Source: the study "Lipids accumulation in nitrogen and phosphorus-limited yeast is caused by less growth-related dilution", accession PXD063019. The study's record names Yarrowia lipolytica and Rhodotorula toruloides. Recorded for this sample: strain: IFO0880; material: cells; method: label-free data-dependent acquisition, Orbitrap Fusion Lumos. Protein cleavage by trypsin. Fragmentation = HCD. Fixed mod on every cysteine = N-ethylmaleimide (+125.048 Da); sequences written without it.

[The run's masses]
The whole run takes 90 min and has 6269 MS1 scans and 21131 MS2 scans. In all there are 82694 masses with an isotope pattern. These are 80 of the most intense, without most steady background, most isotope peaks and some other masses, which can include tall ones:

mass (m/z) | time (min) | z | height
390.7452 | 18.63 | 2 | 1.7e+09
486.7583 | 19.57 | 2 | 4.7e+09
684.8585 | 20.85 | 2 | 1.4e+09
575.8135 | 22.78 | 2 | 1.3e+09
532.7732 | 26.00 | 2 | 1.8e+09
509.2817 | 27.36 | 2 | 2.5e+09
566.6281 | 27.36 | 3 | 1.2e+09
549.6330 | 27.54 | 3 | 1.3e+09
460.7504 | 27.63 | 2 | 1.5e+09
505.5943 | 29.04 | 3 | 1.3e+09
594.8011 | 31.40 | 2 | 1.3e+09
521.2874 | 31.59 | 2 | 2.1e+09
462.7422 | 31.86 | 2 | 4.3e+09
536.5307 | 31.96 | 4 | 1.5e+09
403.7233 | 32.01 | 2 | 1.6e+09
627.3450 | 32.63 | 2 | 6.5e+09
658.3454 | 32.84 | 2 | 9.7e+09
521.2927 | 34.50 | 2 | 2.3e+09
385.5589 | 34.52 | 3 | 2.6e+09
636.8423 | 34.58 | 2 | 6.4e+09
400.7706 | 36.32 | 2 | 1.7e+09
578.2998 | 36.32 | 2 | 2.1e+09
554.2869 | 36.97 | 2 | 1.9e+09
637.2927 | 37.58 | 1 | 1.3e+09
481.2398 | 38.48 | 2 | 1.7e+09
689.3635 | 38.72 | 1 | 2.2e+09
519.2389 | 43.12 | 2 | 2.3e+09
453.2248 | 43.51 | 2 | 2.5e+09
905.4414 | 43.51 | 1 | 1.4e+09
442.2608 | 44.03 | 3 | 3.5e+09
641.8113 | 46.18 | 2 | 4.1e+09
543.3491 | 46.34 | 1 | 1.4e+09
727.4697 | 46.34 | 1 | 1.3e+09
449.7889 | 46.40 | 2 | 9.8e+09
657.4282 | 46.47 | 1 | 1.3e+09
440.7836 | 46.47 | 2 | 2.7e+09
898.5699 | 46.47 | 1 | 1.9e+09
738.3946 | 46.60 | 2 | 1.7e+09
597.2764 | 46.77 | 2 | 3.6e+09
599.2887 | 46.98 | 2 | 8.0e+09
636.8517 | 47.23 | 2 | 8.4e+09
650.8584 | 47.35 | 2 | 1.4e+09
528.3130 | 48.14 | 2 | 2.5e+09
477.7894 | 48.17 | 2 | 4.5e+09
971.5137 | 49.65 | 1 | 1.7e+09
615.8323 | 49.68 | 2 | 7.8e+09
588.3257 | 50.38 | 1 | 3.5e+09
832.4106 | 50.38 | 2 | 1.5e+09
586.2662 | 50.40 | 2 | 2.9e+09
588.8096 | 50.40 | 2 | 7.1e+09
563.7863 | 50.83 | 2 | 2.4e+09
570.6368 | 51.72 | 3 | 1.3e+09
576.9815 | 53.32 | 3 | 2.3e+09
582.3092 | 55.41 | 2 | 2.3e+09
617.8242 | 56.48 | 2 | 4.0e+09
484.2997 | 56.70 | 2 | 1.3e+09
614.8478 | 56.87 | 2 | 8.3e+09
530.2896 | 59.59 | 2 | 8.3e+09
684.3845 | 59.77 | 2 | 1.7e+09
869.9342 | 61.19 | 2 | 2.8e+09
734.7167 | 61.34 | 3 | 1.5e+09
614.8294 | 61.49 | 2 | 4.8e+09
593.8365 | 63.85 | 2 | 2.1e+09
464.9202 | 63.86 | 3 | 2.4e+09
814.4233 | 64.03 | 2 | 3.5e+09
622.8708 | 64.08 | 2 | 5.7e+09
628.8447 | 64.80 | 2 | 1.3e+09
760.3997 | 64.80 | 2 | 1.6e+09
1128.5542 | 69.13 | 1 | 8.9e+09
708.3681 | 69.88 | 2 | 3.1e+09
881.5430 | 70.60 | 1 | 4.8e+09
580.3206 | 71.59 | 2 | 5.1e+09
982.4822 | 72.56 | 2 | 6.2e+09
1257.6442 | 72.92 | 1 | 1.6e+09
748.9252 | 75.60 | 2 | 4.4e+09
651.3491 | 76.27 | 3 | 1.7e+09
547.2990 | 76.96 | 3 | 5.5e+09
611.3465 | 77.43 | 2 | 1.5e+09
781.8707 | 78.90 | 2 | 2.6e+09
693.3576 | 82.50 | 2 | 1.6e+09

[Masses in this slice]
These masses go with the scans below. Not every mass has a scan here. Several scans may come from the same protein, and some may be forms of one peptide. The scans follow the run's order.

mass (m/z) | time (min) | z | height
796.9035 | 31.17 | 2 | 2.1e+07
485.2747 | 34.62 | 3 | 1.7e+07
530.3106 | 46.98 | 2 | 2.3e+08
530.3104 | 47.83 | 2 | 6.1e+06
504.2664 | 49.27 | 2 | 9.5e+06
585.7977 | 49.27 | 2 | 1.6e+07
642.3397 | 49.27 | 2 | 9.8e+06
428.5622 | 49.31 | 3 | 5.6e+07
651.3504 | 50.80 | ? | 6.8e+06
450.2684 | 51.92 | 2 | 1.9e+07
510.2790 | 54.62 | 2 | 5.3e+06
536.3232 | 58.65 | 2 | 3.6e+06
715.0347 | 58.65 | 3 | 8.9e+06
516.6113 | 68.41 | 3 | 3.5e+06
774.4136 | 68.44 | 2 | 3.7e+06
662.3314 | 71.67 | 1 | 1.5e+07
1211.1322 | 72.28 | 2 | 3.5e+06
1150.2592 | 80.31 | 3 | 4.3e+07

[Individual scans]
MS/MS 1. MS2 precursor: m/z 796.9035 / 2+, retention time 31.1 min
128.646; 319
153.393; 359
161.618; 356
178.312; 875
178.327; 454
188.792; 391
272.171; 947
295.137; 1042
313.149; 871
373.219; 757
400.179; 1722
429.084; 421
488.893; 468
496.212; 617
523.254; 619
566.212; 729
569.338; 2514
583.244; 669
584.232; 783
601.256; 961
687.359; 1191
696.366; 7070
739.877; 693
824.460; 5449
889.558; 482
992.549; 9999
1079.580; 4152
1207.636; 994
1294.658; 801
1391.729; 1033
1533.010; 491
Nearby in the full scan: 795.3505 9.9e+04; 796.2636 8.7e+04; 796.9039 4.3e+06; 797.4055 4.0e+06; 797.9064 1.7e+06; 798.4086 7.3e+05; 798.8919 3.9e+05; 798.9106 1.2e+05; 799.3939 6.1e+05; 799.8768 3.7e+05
Call: NSPSQSPAPGTPVTPR
Confidence in the match: 99%
Fragment matches:
272.171	y2
295.137	PSQ-18 internal
313.149	PSQ internal
373.219	y3
400.179	SPSQ internal
496.212	b5-18
569.338	y5
583.244	b6-18
584.232	b6-17
601.256	b6
687.359	y14-18^2
696.366	y14^2
739.877	y15^2
824.460	y8
992.549	y10
1079.580	y11
1207.636	y12
1391.729	y14

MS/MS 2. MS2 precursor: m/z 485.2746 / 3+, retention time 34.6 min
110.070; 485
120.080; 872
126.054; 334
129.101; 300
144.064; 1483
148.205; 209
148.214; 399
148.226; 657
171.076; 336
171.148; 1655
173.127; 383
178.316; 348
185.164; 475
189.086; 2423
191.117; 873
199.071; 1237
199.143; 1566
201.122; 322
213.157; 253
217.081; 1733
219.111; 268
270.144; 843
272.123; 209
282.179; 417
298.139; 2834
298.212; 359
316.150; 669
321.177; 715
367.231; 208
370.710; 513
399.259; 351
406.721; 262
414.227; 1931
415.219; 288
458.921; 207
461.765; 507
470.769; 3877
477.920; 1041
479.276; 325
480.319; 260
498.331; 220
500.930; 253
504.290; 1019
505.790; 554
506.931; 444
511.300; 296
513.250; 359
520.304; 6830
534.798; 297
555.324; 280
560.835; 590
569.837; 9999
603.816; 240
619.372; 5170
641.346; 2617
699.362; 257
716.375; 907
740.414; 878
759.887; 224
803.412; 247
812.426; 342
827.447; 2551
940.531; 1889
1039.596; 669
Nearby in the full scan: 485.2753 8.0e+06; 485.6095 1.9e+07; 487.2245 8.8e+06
Call: DTVVVLSVHSNRK
Confidence in the match: 99%
Fragment matches:
110.070	imm H
129.101	y1-18
171.148	VV-28 internal
173.127	TV-28 internal
185.164	VL-28 internal
189.086	a2
199.071	b2-18
199.143	VV internal
201.122	TV internal
213.157	VL internal
217.081	b2
298.139	b3-18
298.212	VVV internal
316.150	b3
321.177	y5^2
370.710	y6^2
399.259	TVVV internal
414.227	y7^2
415.219	b4
461.765	y8-18^2
470.769	y8^2
479.276	precursor-18^3
504.290	y4
511.300	y9-18^2
520.304	y9^2
560.835	y10-18^2
569.837	y10^2
619.372	y11^2
641.346	y5
740.414	y6
827.447	y7
940.531	y8
1039.596	y9

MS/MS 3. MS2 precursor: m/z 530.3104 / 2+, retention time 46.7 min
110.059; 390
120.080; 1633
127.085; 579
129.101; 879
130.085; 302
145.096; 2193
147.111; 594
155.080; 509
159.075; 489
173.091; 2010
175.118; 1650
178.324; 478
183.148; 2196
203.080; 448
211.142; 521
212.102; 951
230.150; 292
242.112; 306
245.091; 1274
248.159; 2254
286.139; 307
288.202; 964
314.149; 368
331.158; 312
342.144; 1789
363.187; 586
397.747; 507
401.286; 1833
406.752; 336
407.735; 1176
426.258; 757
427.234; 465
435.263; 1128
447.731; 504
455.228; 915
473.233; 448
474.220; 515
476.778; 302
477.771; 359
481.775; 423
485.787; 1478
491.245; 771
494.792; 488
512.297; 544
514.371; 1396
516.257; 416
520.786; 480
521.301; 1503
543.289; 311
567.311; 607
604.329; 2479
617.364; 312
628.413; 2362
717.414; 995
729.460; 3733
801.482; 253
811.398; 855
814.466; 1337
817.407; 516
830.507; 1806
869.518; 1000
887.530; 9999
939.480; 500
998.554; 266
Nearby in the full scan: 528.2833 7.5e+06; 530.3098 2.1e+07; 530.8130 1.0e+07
Call: ATGTTNLLLR
Confidence in the match: 99%
Fragment matches:
145.096	a2
155.080	b2-18
159.075	TG internal
173.091	b2
175.118	y1
212.102	b3-18
288.202	y2
331.158	b4
401.286	y3
406.752	y7-18^2
435.263	y8-18^2
485.787	y9-18^2
494.792	y9^2
514.371	y4
521.301	precursor-18^2
628.413	y5
729.460	y6
830.507	y7
869.518	y8-18
887.530	y8

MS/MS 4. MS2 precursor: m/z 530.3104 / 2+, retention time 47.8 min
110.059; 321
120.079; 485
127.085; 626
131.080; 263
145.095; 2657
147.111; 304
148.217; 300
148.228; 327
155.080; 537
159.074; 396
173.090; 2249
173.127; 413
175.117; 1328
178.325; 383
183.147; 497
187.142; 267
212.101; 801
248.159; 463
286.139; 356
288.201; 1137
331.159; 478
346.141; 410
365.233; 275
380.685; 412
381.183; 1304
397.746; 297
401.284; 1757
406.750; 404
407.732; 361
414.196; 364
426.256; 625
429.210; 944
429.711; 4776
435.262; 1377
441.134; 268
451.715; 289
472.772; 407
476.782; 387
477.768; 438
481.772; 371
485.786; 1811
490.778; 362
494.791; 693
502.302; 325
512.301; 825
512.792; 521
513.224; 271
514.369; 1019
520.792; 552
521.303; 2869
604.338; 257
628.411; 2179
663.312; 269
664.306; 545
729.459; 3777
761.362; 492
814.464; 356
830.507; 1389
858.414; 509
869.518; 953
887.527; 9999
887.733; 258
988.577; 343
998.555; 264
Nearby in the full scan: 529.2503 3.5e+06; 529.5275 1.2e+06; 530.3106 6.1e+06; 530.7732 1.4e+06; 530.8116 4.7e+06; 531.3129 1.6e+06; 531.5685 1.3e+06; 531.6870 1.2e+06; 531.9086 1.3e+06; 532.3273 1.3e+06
Same precursor as scan 3. Recurring here: that scan's y2, y3, y4, y5, y6, y7, y8 and y9^2.
Call: ATGTTNLLLR
Confidence in the match: 99%
Fragment matches:
131.080	TG-28 internal
145.095	a2
155.080	b2-18
159.074	TG internal
173.090	b2
175.117	y1
212.101	b3-18
288.201	y2
331.159	b4
365.233	y6^2
401.284	y3
406.750	y7-18^2
414.196	b5-18
435.262	y8-18^2
485.786	y9-18^2
494.791	y9^2
514.369	y4
521.303	precursor-18^2
628.411	y5
729.459	y6
830.507	y7
869.518	y8-18
887.527	y8
988.577	y9

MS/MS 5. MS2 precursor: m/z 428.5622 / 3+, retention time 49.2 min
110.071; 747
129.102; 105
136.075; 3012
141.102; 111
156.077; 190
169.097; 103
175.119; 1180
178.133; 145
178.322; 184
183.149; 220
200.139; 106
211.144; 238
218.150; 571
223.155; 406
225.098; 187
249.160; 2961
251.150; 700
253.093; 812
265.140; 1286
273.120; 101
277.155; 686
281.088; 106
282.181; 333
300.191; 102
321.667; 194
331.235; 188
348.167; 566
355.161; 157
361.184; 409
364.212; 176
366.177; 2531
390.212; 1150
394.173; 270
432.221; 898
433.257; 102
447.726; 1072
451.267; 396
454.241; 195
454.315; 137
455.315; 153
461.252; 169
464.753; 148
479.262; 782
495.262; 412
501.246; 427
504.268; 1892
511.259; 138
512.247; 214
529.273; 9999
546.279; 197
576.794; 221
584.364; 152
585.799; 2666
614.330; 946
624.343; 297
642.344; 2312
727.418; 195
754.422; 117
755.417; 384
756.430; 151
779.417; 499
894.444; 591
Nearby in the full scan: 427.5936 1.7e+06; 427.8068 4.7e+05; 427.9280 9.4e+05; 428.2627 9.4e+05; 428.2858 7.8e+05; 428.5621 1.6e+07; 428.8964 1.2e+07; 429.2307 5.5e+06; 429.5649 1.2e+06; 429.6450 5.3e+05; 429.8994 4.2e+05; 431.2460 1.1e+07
Call: LYLDHLPAADR
Confidence in the match: 99%
Fragment matches:
110.071	imm H
136.075	imm Y
141.102	PA-28 internal
169.097	PA internal
175.119	y1
183.149	LP-28 internal
211.144	LP internal
223.155	HL-28 internal
225.098	DH-28 internal
249.160	a2
251.150	HL internal
253.093	DH internal
265.140	y5^2
273.120	y2-17
277.155	b2
282.181	LPA internal
321.667	b5^2
355.161	PAAD internal
361.184	y3
366.177	LDH internal
390.212	y7^2
432.221	y4
447.726	y8^2
479.262	LDHL internal
495.262	y9-18^2
504.268	y9^2
511.259	y5-18
512.247	y5-17
529.273	y5
546.279	b10-18^2
576.794	y10-18^2
585.799	y10^2
624.343	y6-18
642.344	precursor^2
727.418	a6
755.417	b6
779.417	y7
894.444	y8

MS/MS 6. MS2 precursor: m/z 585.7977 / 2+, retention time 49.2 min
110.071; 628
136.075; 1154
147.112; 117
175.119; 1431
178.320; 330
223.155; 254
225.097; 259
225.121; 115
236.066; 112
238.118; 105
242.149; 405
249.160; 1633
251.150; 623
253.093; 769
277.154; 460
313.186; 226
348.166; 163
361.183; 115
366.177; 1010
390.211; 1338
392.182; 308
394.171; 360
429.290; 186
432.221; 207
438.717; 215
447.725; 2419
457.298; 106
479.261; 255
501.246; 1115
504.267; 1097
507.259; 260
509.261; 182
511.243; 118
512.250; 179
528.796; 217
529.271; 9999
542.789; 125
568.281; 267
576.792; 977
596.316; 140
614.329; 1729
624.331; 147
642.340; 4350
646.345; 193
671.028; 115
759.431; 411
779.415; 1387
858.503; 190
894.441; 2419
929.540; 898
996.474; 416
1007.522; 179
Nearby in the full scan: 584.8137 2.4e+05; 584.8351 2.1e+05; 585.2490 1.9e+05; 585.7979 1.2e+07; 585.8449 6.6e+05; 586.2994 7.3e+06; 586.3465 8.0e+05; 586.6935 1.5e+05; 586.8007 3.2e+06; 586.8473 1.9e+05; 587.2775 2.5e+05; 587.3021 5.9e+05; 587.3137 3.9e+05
Against scan 5, the neutral mass is about 113.08 Da lighter. Shared peaks include that scan's y3, y4, y5, y7, y7^2, y8, y8^2 and y9^2.
Call: YLDHLPAADR
Confidence in the match: 99%
Fragment matches:
110.071	imm H
136.075	imm Y
175.119	y1
223.155	HL-28 internal
225.097	DH-28 internal
249.160	a2
251.150	HL internal
253.093	DH internal
277.154	b2
361.183	y3
366.177	LDH internal
390.211	y7^2
392.182	b3
432.221	y4
438.717	y8-18^2
447.725	y8^2
479.261	LDHL internal
504.267	y9^2
512.250	y5-17
529.271	y5
576.792	precursor-18^2
779.415	y7
894.441	y8
996.474	b9
1007.522	y9

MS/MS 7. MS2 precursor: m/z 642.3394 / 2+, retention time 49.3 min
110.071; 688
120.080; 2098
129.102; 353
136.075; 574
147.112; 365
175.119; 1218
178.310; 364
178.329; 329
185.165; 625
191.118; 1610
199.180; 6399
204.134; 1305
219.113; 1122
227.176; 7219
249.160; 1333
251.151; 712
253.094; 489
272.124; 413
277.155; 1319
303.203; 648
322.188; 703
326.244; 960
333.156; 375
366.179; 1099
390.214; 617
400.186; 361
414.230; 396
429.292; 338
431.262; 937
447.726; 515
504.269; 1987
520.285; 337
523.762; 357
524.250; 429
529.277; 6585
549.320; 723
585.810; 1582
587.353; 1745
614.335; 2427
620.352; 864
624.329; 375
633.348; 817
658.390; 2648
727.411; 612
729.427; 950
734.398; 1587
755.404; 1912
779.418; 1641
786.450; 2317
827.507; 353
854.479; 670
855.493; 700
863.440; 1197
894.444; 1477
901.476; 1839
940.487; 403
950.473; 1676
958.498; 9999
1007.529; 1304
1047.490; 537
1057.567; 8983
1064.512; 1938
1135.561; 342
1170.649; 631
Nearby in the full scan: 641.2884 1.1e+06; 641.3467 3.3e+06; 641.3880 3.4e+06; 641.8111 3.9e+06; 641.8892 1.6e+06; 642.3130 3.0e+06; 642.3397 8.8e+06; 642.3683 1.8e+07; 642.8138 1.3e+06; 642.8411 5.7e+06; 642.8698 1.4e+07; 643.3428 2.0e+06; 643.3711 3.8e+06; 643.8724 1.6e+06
The same neutral mass as scan 5, at another charge and at about the same time. Recurring here: scan 5's b6, y1, y5, y7, y7^2, y8, y8^2 and y9^2.
Call: LYLDHLPAADR
Confidence in the match: 99%
Fragment matches:
110.071	imm H
136.075	imm Y
175.119	y1
249.160	a2
277.155	b2
366.179	LDH internal
390.214	y7^2
447.726	y8^2
504.269	y9^2
529.277	y5
727.411	a6
755.404	b6
779.418	y7
894.444	y8
1007.529	y9
Apparently also in the isolation window: ILVGDGAAGVQVGK (2+), giving y1 147.112, y2 204.134, b2 227.176, y3 303.203, b3 326.244, y4 431.262, y6 587.353, y7 658.390, y8 729.427, y9 786.450, y10 901.476, y11 958.498, y12 1057.567, y13 1170.649

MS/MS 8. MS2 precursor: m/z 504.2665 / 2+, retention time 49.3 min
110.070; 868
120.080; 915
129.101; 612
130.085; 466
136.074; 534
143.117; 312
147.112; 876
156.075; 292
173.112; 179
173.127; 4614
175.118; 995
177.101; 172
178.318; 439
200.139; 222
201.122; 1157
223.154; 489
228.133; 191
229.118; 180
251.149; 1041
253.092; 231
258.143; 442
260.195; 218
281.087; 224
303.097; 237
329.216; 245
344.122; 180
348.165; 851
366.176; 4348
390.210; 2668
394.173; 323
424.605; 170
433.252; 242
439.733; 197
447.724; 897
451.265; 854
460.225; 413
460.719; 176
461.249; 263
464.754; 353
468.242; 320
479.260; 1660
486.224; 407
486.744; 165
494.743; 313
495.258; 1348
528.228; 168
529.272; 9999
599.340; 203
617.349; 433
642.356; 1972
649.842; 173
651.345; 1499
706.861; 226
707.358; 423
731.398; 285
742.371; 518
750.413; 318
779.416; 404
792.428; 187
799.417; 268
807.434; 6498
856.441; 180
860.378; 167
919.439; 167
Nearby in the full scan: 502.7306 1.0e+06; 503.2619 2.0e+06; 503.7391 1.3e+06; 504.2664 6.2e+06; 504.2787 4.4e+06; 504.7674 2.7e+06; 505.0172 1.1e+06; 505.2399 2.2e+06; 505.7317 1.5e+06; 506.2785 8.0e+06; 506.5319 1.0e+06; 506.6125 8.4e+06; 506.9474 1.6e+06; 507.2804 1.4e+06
Relative to scan 6, this peptide measures about 163.06 Da lighter. The two peak together, so the shorter may have broken off the longer in the ion source. The peaks in common include that scan's y1, y5, y7, y7^2 and y8^2. Shifted by that mass: that scan's b3 to 229.118 (b2 here).
Call: LDHLPAADR
Confidence in the match: 99%
Fragment matches:
110.070	imm H
175.118	y1
201.122	a2
223.154	HL-28 internal
229.118	b2
251.149	HL internal
253.092	DH internal
348.165	b3-18
366.176	b3
390.210	y7^2
447.724	y8^2
451.265	a4
461.249	b4-18
479.260	b4
495.258	precursor-18^2
529.272	y5
642.356	y6
779.416	y7

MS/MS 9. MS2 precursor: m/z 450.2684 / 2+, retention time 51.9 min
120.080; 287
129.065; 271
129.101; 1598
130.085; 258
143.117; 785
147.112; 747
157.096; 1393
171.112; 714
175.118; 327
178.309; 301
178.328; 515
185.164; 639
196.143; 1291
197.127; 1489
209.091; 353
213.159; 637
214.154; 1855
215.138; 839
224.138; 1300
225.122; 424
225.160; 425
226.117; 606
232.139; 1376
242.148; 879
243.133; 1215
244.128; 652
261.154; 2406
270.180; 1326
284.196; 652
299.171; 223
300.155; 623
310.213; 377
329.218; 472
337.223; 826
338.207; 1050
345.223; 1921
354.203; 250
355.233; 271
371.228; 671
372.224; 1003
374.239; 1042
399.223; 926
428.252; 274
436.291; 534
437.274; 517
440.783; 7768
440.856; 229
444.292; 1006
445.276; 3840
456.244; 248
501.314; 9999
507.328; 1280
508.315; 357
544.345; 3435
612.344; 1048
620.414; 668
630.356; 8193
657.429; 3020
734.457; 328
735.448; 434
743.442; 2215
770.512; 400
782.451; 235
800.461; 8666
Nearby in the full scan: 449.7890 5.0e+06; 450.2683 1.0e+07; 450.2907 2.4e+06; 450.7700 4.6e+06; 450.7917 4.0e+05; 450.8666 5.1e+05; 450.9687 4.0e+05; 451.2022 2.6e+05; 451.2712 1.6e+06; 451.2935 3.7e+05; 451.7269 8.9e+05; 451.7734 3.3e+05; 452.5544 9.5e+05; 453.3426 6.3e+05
Call: VGLEGVIGR
Confidence in the match: 99%
Fragment matches:
129.101	a2
143.117	GL-28 internal
157.096	b2
171.112	GL internal
175.118	y1
185.164	VI-28 internal
213.159	VI internal
215.138	LE-28 internal
225.122	LE-18 internal
232.139	y2
243.133	LE internal
270.180	b3
300.155	GLE internal
345.223	y3
371.228	a4
372.224	y7^2
399.223	b4
428.252	a5
444.292	y4
456.244	b5
501.314	y5
612.344	y6-18
630.356	y6
743.442	y7
782.451	y8-18
800.461	y8
Apparently also in the isolation window: QLIVAINK (2+), giving y1 147.112, b2 242.148, y2 261.154, b3 355.233, y3 374.239, y4 445.276, y5 544.345, y6 657.429, y7 770.512

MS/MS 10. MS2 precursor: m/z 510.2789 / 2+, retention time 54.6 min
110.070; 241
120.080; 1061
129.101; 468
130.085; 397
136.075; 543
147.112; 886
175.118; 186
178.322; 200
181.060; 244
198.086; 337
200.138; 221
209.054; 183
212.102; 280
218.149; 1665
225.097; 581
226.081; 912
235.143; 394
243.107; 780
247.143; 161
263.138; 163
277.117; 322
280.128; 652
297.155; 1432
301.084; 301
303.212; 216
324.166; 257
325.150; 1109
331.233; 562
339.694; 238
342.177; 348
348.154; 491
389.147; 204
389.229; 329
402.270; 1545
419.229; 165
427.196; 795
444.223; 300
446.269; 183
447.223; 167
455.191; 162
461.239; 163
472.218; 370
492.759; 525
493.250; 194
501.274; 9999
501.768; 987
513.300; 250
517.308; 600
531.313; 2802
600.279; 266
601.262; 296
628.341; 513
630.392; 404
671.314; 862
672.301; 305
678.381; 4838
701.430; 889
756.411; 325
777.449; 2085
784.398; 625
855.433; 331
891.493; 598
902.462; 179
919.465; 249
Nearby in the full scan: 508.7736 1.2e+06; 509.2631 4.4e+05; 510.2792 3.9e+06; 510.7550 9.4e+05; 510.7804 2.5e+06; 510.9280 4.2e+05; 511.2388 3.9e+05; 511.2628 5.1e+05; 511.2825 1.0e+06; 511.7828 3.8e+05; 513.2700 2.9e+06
Call: QNVFEAIAK
Confidence in the match: 99%
Fragment matches:
120.080	imm F
129.101	y1-18
130.085	y1-17
147.112	y1
200.138	y2-18
218.149	y2
225.097	b2-18
226.081	b2-17
243.107	b2
247.143	VF internal
277.117	FE internal
324.166	b3-18
325.150	b3-17
331.233	y3
339.694	y6^2
342.177	b3
348.154	FEA internal
389.229	y7^2
402.270	y4
447.223	VFEA internal
461.239	FEAI internal
472.218	b4-17
501.274	precursor-18^2
501.768	precursor-17^2
513.300	y5-18
531.313	y5
600.279	b5-18
601.262	b5-17
671.314	b6-18
672.301	b6-17
678.381	y6
777.449	y7
784.398	b7-18
855.433	b8-18
891.493	y8

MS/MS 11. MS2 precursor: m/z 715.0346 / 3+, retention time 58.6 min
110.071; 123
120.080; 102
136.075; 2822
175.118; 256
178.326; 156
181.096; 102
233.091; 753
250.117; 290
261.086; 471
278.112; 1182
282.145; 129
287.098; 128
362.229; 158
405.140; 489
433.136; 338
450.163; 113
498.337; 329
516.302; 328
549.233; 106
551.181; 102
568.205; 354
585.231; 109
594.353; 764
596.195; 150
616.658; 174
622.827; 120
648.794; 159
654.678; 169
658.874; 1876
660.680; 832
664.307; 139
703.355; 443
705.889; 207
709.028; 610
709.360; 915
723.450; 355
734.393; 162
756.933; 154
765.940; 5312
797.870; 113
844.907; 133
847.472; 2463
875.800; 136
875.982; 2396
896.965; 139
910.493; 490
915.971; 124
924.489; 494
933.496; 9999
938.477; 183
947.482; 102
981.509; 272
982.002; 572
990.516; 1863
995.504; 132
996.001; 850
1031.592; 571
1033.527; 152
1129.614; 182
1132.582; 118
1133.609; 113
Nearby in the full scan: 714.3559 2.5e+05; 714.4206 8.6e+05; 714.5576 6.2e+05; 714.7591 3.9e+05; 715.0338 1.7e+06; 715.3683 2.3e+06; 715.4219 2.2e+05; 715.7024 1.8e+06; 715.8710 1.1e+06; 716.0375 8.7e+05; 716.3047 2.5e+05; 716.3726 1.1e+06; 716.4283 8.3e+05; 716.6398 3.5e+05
Call: YNN[+0.9840]GYTLERPPNPQPLLR
Confidence in the match: 99%
Fragment matches:
136.075	imm Y
175.118	y1
250.117	a2
261.086	b2-17
278.112	b2
287.098	NN[+0.9840]G internal
362.229	y6^2
433.136	b4-17
450.163	b4
498.337	y4
516.302	y9^2
594.353	y10^2
596.195	b5-17
658.874	y11^2
660.680	y17^3
709.028	precursor-18^3
709.360	precursor-17^3
723.450	y6
756.933	y13-18^2
765.940	y13^2
847.472	y14^2
875.982	y15^2
924.489	y16-18^2
933.496	y16^2
981.509	y17-18^2
982.002	y17-17^2
990.516	y17^2
1031.592	y9

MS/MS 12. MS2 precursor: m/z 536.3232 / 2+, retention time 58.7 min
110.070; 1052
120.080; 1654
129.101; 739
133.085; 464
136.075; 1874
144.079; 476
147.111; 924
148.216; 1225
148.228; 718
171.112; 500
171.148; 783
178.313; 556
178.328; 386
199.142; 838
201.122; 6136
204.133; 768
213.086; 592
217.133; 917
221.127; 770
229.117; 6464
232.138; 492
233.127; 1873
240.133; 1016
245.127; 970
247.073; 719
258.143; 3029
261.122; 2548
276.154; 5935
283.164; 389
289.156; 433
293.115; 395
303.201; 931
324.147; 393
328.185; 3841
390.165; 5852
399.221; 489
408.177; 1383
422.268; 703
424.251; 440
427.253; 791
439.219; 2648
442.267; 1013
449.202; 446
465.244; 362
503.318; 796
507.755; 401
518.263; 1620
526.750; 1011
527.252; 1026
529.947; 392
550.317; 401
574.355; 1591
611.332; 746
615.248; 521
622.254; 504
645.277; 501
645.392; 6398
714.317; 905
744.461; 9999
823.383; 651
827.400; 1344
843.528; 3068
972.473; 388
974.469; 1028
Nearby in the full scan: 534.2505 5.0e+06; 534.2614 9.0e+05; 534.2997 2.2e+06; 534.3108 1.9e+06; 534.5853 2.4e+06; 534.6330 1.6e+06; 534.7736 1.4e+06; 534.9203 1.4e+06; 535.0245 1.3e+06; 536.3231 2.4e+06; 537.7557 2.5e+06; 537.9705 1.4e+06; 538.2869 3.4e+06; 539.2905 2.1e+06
Call: DLVVAATVVGK
Confidence in the match: 99%
Fragment matches:
129.101	y1-18
147.111	y1
171.112	VA internal
171.148	VV-28 internal
199.142	VV internal
201.122	a2
204.133	y2
229.117	b2
303.201	y3
328.185	b3
422.268	y9^2
427.253	b4
503.318	y5
574.355	y6
645.392	y7
744.461	y8
843.528	y9

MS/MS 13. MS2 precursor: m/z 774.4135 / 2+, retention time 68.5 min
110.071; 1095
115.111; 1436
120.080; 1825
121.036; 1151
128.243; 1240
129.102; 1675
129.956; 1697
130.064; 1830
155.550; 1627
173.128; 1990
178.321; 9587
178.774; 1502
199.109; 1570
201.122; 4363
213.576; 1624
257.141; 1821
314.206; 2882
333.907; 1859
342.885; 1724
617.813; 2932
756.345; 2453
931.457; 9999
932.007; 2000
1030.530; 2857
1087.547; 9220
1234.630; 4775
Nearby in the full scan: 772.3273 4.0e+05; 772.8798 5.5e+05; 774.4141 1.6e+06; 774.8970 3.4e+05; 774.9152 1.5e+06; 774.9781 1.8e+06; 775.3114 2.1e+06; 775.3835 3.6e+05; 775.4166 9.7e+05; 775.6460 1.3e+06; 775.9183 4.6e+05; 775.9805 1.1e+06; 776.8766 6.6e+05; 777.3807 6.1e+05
Call: SLLFGVGLQDYHAK
Confidence in the match: 90%
Fragment matches:
110.071	imm H
120.080	imm F
129.102	y1-18
173.128	a2
201.122	b2
314.206	b3
617.813	y11^2
931.457	y8
1030.530	y9
1087.547	y10
1234.630	y11

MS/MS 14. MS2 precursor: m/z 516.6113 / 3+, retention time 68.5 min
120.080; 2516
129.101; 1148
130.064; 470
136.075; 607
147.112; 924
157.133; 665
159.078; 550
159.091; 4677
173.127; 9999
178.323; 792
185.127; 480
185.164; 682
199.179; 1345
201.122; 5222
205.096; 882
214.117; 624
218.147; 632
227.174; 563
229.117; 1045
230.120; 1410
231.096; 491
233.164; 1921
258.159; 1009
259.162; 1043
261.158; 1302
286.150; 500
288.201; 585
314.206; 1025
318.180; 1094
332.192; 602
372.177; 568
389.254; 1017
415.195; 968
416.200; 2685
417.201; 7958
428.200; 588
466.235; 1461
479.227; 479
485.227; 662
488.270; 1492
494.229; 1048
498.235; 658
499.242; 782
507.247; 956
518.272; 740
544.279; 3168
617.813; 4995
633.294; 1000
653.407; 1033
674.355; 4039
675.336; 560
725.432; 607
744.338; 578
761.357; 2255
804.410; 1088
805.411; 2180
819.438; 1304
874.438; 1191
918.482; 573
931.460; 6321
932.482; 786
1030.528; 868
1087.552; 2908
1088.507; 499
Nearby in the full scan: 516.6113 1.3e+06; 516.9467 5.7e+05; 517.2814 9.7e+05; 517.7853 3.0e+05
The same neutral mass as scan 13, in a different charge state and at about the same time. Recurring here: scan 13's b2, b3, y8, y9, y10 and y11^2.
Call: SLLFGVGLQDYHAK
Confidence in the match: 99%
Fragment matches:
120.080	imm F
129.101	y1-18
136.075	imm Y
147.112	y1
173.127	a2
199.179	LL-28 internal
201.122	b2
205.096	FG internal
214.117	GVG internal
218.147	y2
227.174	LL internal
233.164	LF-28 internal
261.158	LF internal
314.206	b3
318.180	LFG internal
372.177	y6-18^2
466.235	y8^2
518.272	y4
544.279	y10^2
617.813	y11^2
633.294	y5
674.355	y12^2
761.357	y6
874.438	y7
931.460	y8
1030.528	y9
1087.552	y10

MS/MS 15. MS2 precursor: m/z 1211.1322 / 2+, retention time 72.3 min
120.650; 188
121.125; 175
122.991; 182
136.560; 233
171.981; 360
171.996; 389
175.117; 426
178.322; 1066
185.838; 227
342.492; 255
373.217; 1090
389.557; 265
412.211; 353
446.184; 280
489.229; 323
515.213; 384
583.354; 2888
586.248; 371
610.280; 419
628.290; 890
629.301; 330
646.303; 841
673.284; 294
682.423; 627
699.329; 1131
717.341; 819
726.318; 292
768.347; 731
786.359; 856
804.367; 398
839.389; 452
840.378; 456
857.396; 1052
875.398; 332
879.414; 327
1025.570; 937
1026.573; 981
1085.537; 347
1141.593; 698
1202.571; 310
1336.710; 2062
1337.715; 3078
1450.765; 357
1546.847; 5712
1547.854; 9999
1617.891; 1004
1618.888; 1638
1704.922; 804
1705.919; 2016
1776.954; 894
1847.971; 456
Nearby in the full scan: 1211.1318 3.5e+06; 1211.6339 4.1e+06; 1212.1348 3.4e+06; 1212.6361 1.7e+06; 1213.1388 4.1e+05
Call: SAIDTSAASAPLPVDGASGAVPLPTR
Confidence in the match: 90%
Fragment matches:
175.117	y1
373.217	y3
583.354	y5
628.290	b7-18
646.303	b7
682.423	y6
699.329	b8-18
717.341	b8
786.359	b9-18
804.367	b9
857.396	b10-18
875.398	b10
1025.570	y11
1026.573	y11 M+1
1085.537	b12
1336.710	y14
1337.715	y14 M+1
1546.847	y16
1547.854	y16 M+1
1617.891	y17
1618.888	y17 M+1
1704.922	y18

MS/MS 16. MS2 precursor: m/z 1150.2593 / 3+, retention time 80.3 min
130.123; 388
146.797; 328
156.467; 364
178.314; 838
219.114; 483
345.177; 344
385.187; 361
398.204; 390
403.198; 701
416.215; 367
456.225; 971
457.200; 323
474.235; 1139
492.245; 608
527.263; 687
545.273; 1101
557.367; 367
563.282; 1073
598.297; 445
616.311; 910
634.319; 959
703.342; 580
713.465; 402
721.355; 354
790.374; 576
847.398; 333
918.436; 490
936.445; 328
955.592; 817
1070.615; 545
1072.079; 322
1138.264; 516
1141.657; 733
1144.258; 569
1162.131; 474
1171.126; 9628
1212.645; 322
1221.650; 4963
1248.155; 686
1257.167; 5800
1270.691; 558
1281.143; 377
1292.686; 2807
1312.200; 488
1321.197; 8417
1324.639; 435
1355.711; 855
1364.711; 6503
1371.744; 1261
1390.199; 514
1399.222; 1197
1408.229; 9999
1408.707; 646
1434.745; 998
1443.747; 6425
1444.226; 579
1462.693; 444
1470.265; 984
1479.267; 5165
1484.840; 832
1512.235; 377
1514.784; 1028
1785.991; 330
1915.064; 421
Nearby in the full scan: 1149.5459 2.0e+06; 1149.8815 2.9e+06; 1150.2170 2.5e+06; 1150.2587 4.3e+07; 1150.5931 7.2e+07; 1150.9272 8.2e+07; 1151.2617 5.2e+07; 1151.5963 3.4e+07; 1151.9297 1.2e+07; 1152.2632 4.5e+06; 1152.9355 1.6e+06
Call: AFTTAAASSGAATPTIDESTLLTEADLERPTLVK
Confidence in the match: 99%
Fragment matches:
219.114	b2
345.177	TTAA internal
403.198	b4-18
474.235	b5-18
492.245	b5
545.273	b6-18
557.367	y5
563.282	b6
616.311	b7-18
634.319	b7
703.342	b8-18
713.465	y6
721.355	b8
790.374	b9-18
847.398	b10-18
918.436	b11-18
936.445	b11
955.592	y8
1070.615	y9
1072.079	y19^2
1141.657	y10
1144.258	precursor-18^3
1162.131	y21-18^2
1171.126	y21^2
1212.645	y22-18^2
1221.650	y22^2
1248.155	y23-18^2
1257.167	y23^2
1270.691	y11
1292.686	y24^2
1312.200	y25-18^2
1321.197	y25^2
1355.711	y26-18^2
1364.711	y26^2
1371.744	y12
1399.222	y27-18^2
1408.229	y27^2
1434.745	y28-18^2
1443.747	y28^2
1470.265	y29-18^2
1479.267	y29^2
1484.840	y13
1514.784	y30^2
1785.991	y16

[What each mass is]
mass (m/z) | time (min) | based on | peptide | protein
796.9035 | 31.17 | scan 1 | NSPSQSPAPGTPVTPR | aspartate kinase (A0A061B704)
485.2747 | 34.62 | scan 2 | DTVVVLSVHSNRK | aspartate kinase (A0A061B704)
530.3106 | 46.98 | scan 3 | ATGTTNLLLR | aspartate kinase (A0A061B704)
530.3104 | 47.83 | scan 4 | ATGTTNLLLR | aspartate kinase (A0A061B704)
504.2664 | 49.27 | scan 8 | LDHLPAADR | peptidylprolyl isomerase (A0A0K3CM53)
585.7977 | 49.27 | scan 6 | YLDHLPAADR | peptidylprolyl isomerase (A0A0K3CM53)
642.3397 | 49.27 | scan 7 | LYLDHLPAADR | peptidylprolyl isomerase (A0A0K3CM53)
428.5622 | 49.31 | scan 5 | LYLDHLPAADR | peptidylprolyl isomerase (A0A0K3CM53)
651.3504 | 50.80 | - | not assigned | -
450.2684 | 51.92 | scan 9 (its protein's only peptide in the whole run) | VGLEGVIGR | Proteophosphoglycan ppg4 (A0A2T0ABL5) (rests on one peptide)
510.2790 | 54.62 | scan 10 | QNVFEAIAK | Rho GTPase activation protein domain containing protein (A0A511KFB5)
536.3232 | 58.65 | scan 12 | DLVVAATVVGK | protein O-GlcNAc transferase (A0A0K3CHU9)
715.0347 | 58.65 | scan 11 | YNN[+0.9840]GYTLERPPNPQPLLR | protein O-GlcNAc transferase (A0A0K3CHU9)
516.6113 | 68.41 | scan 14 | SLLFGVGLQDYHAK | Rho GTPase activation protein domain containing protein (A0A511KFB5)
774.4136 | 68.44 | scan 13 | SLLFGVGLQDYHAK | Rho GTPase activation protein domain containing protein (A0A511KFB5)
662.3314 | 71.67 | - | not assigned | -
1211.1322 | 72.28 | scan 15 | SAIDTSAASAPLPVDGASGAVPLPTR | Cytokine-induced anti-apoptosis inhibitor 1, Fe-S biogenesis-domain containing protein (A0A2T0AFS9)
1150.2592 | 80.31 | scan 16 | AFTTAAASSGAATPTIDESTLLTEADLERPTLVK | Cytokine-induced anti-apoptosis inhibitor 1, Fe-S biogenesis-domain containing protein (A0A2T0AFS9)

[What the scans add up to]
- Scans 1, 2, 3 and 4: 3 peptides of aspartate kinase (RHTO0S_10e05798g, A0A061B704). These scans cover residues 62-71, 93-108 and 439-451 of its 586 residues.
- Scans 5, 6, 7 and 8: 3 peptides of peptidylprolyl isomerase (FGENESH: predicted gene_14.150, A0A0K3CM53). These scans cover residues 80-90 of its 677 residues.
- Scans 10, 13 and 14: 2 peptides of Rho GTPase activation protein domain containing protein (Rt10032_c07g3085, A0A511KFB5). These scans cover residues 242-250 and 409-422 of its 795 residues.
- Scans 11 and 12: 2 peptides of protein O-GlcNAc transferase (FGENESH: predicted gene_9.446, A0A0K3CHU9). These scans cover residues 978-988 and 1659-1676 of its 2015 residues.
- Scans 15 and 16: 2 peptides of Cytokine-induced anti-apoptosis inhibitor 1, Fe-S biogenesis-domain containing protein (AAT19DRAFT_12287, A0A2T0AFS9). These scans cover residues 164-189 and 200-233 of its 358 residues.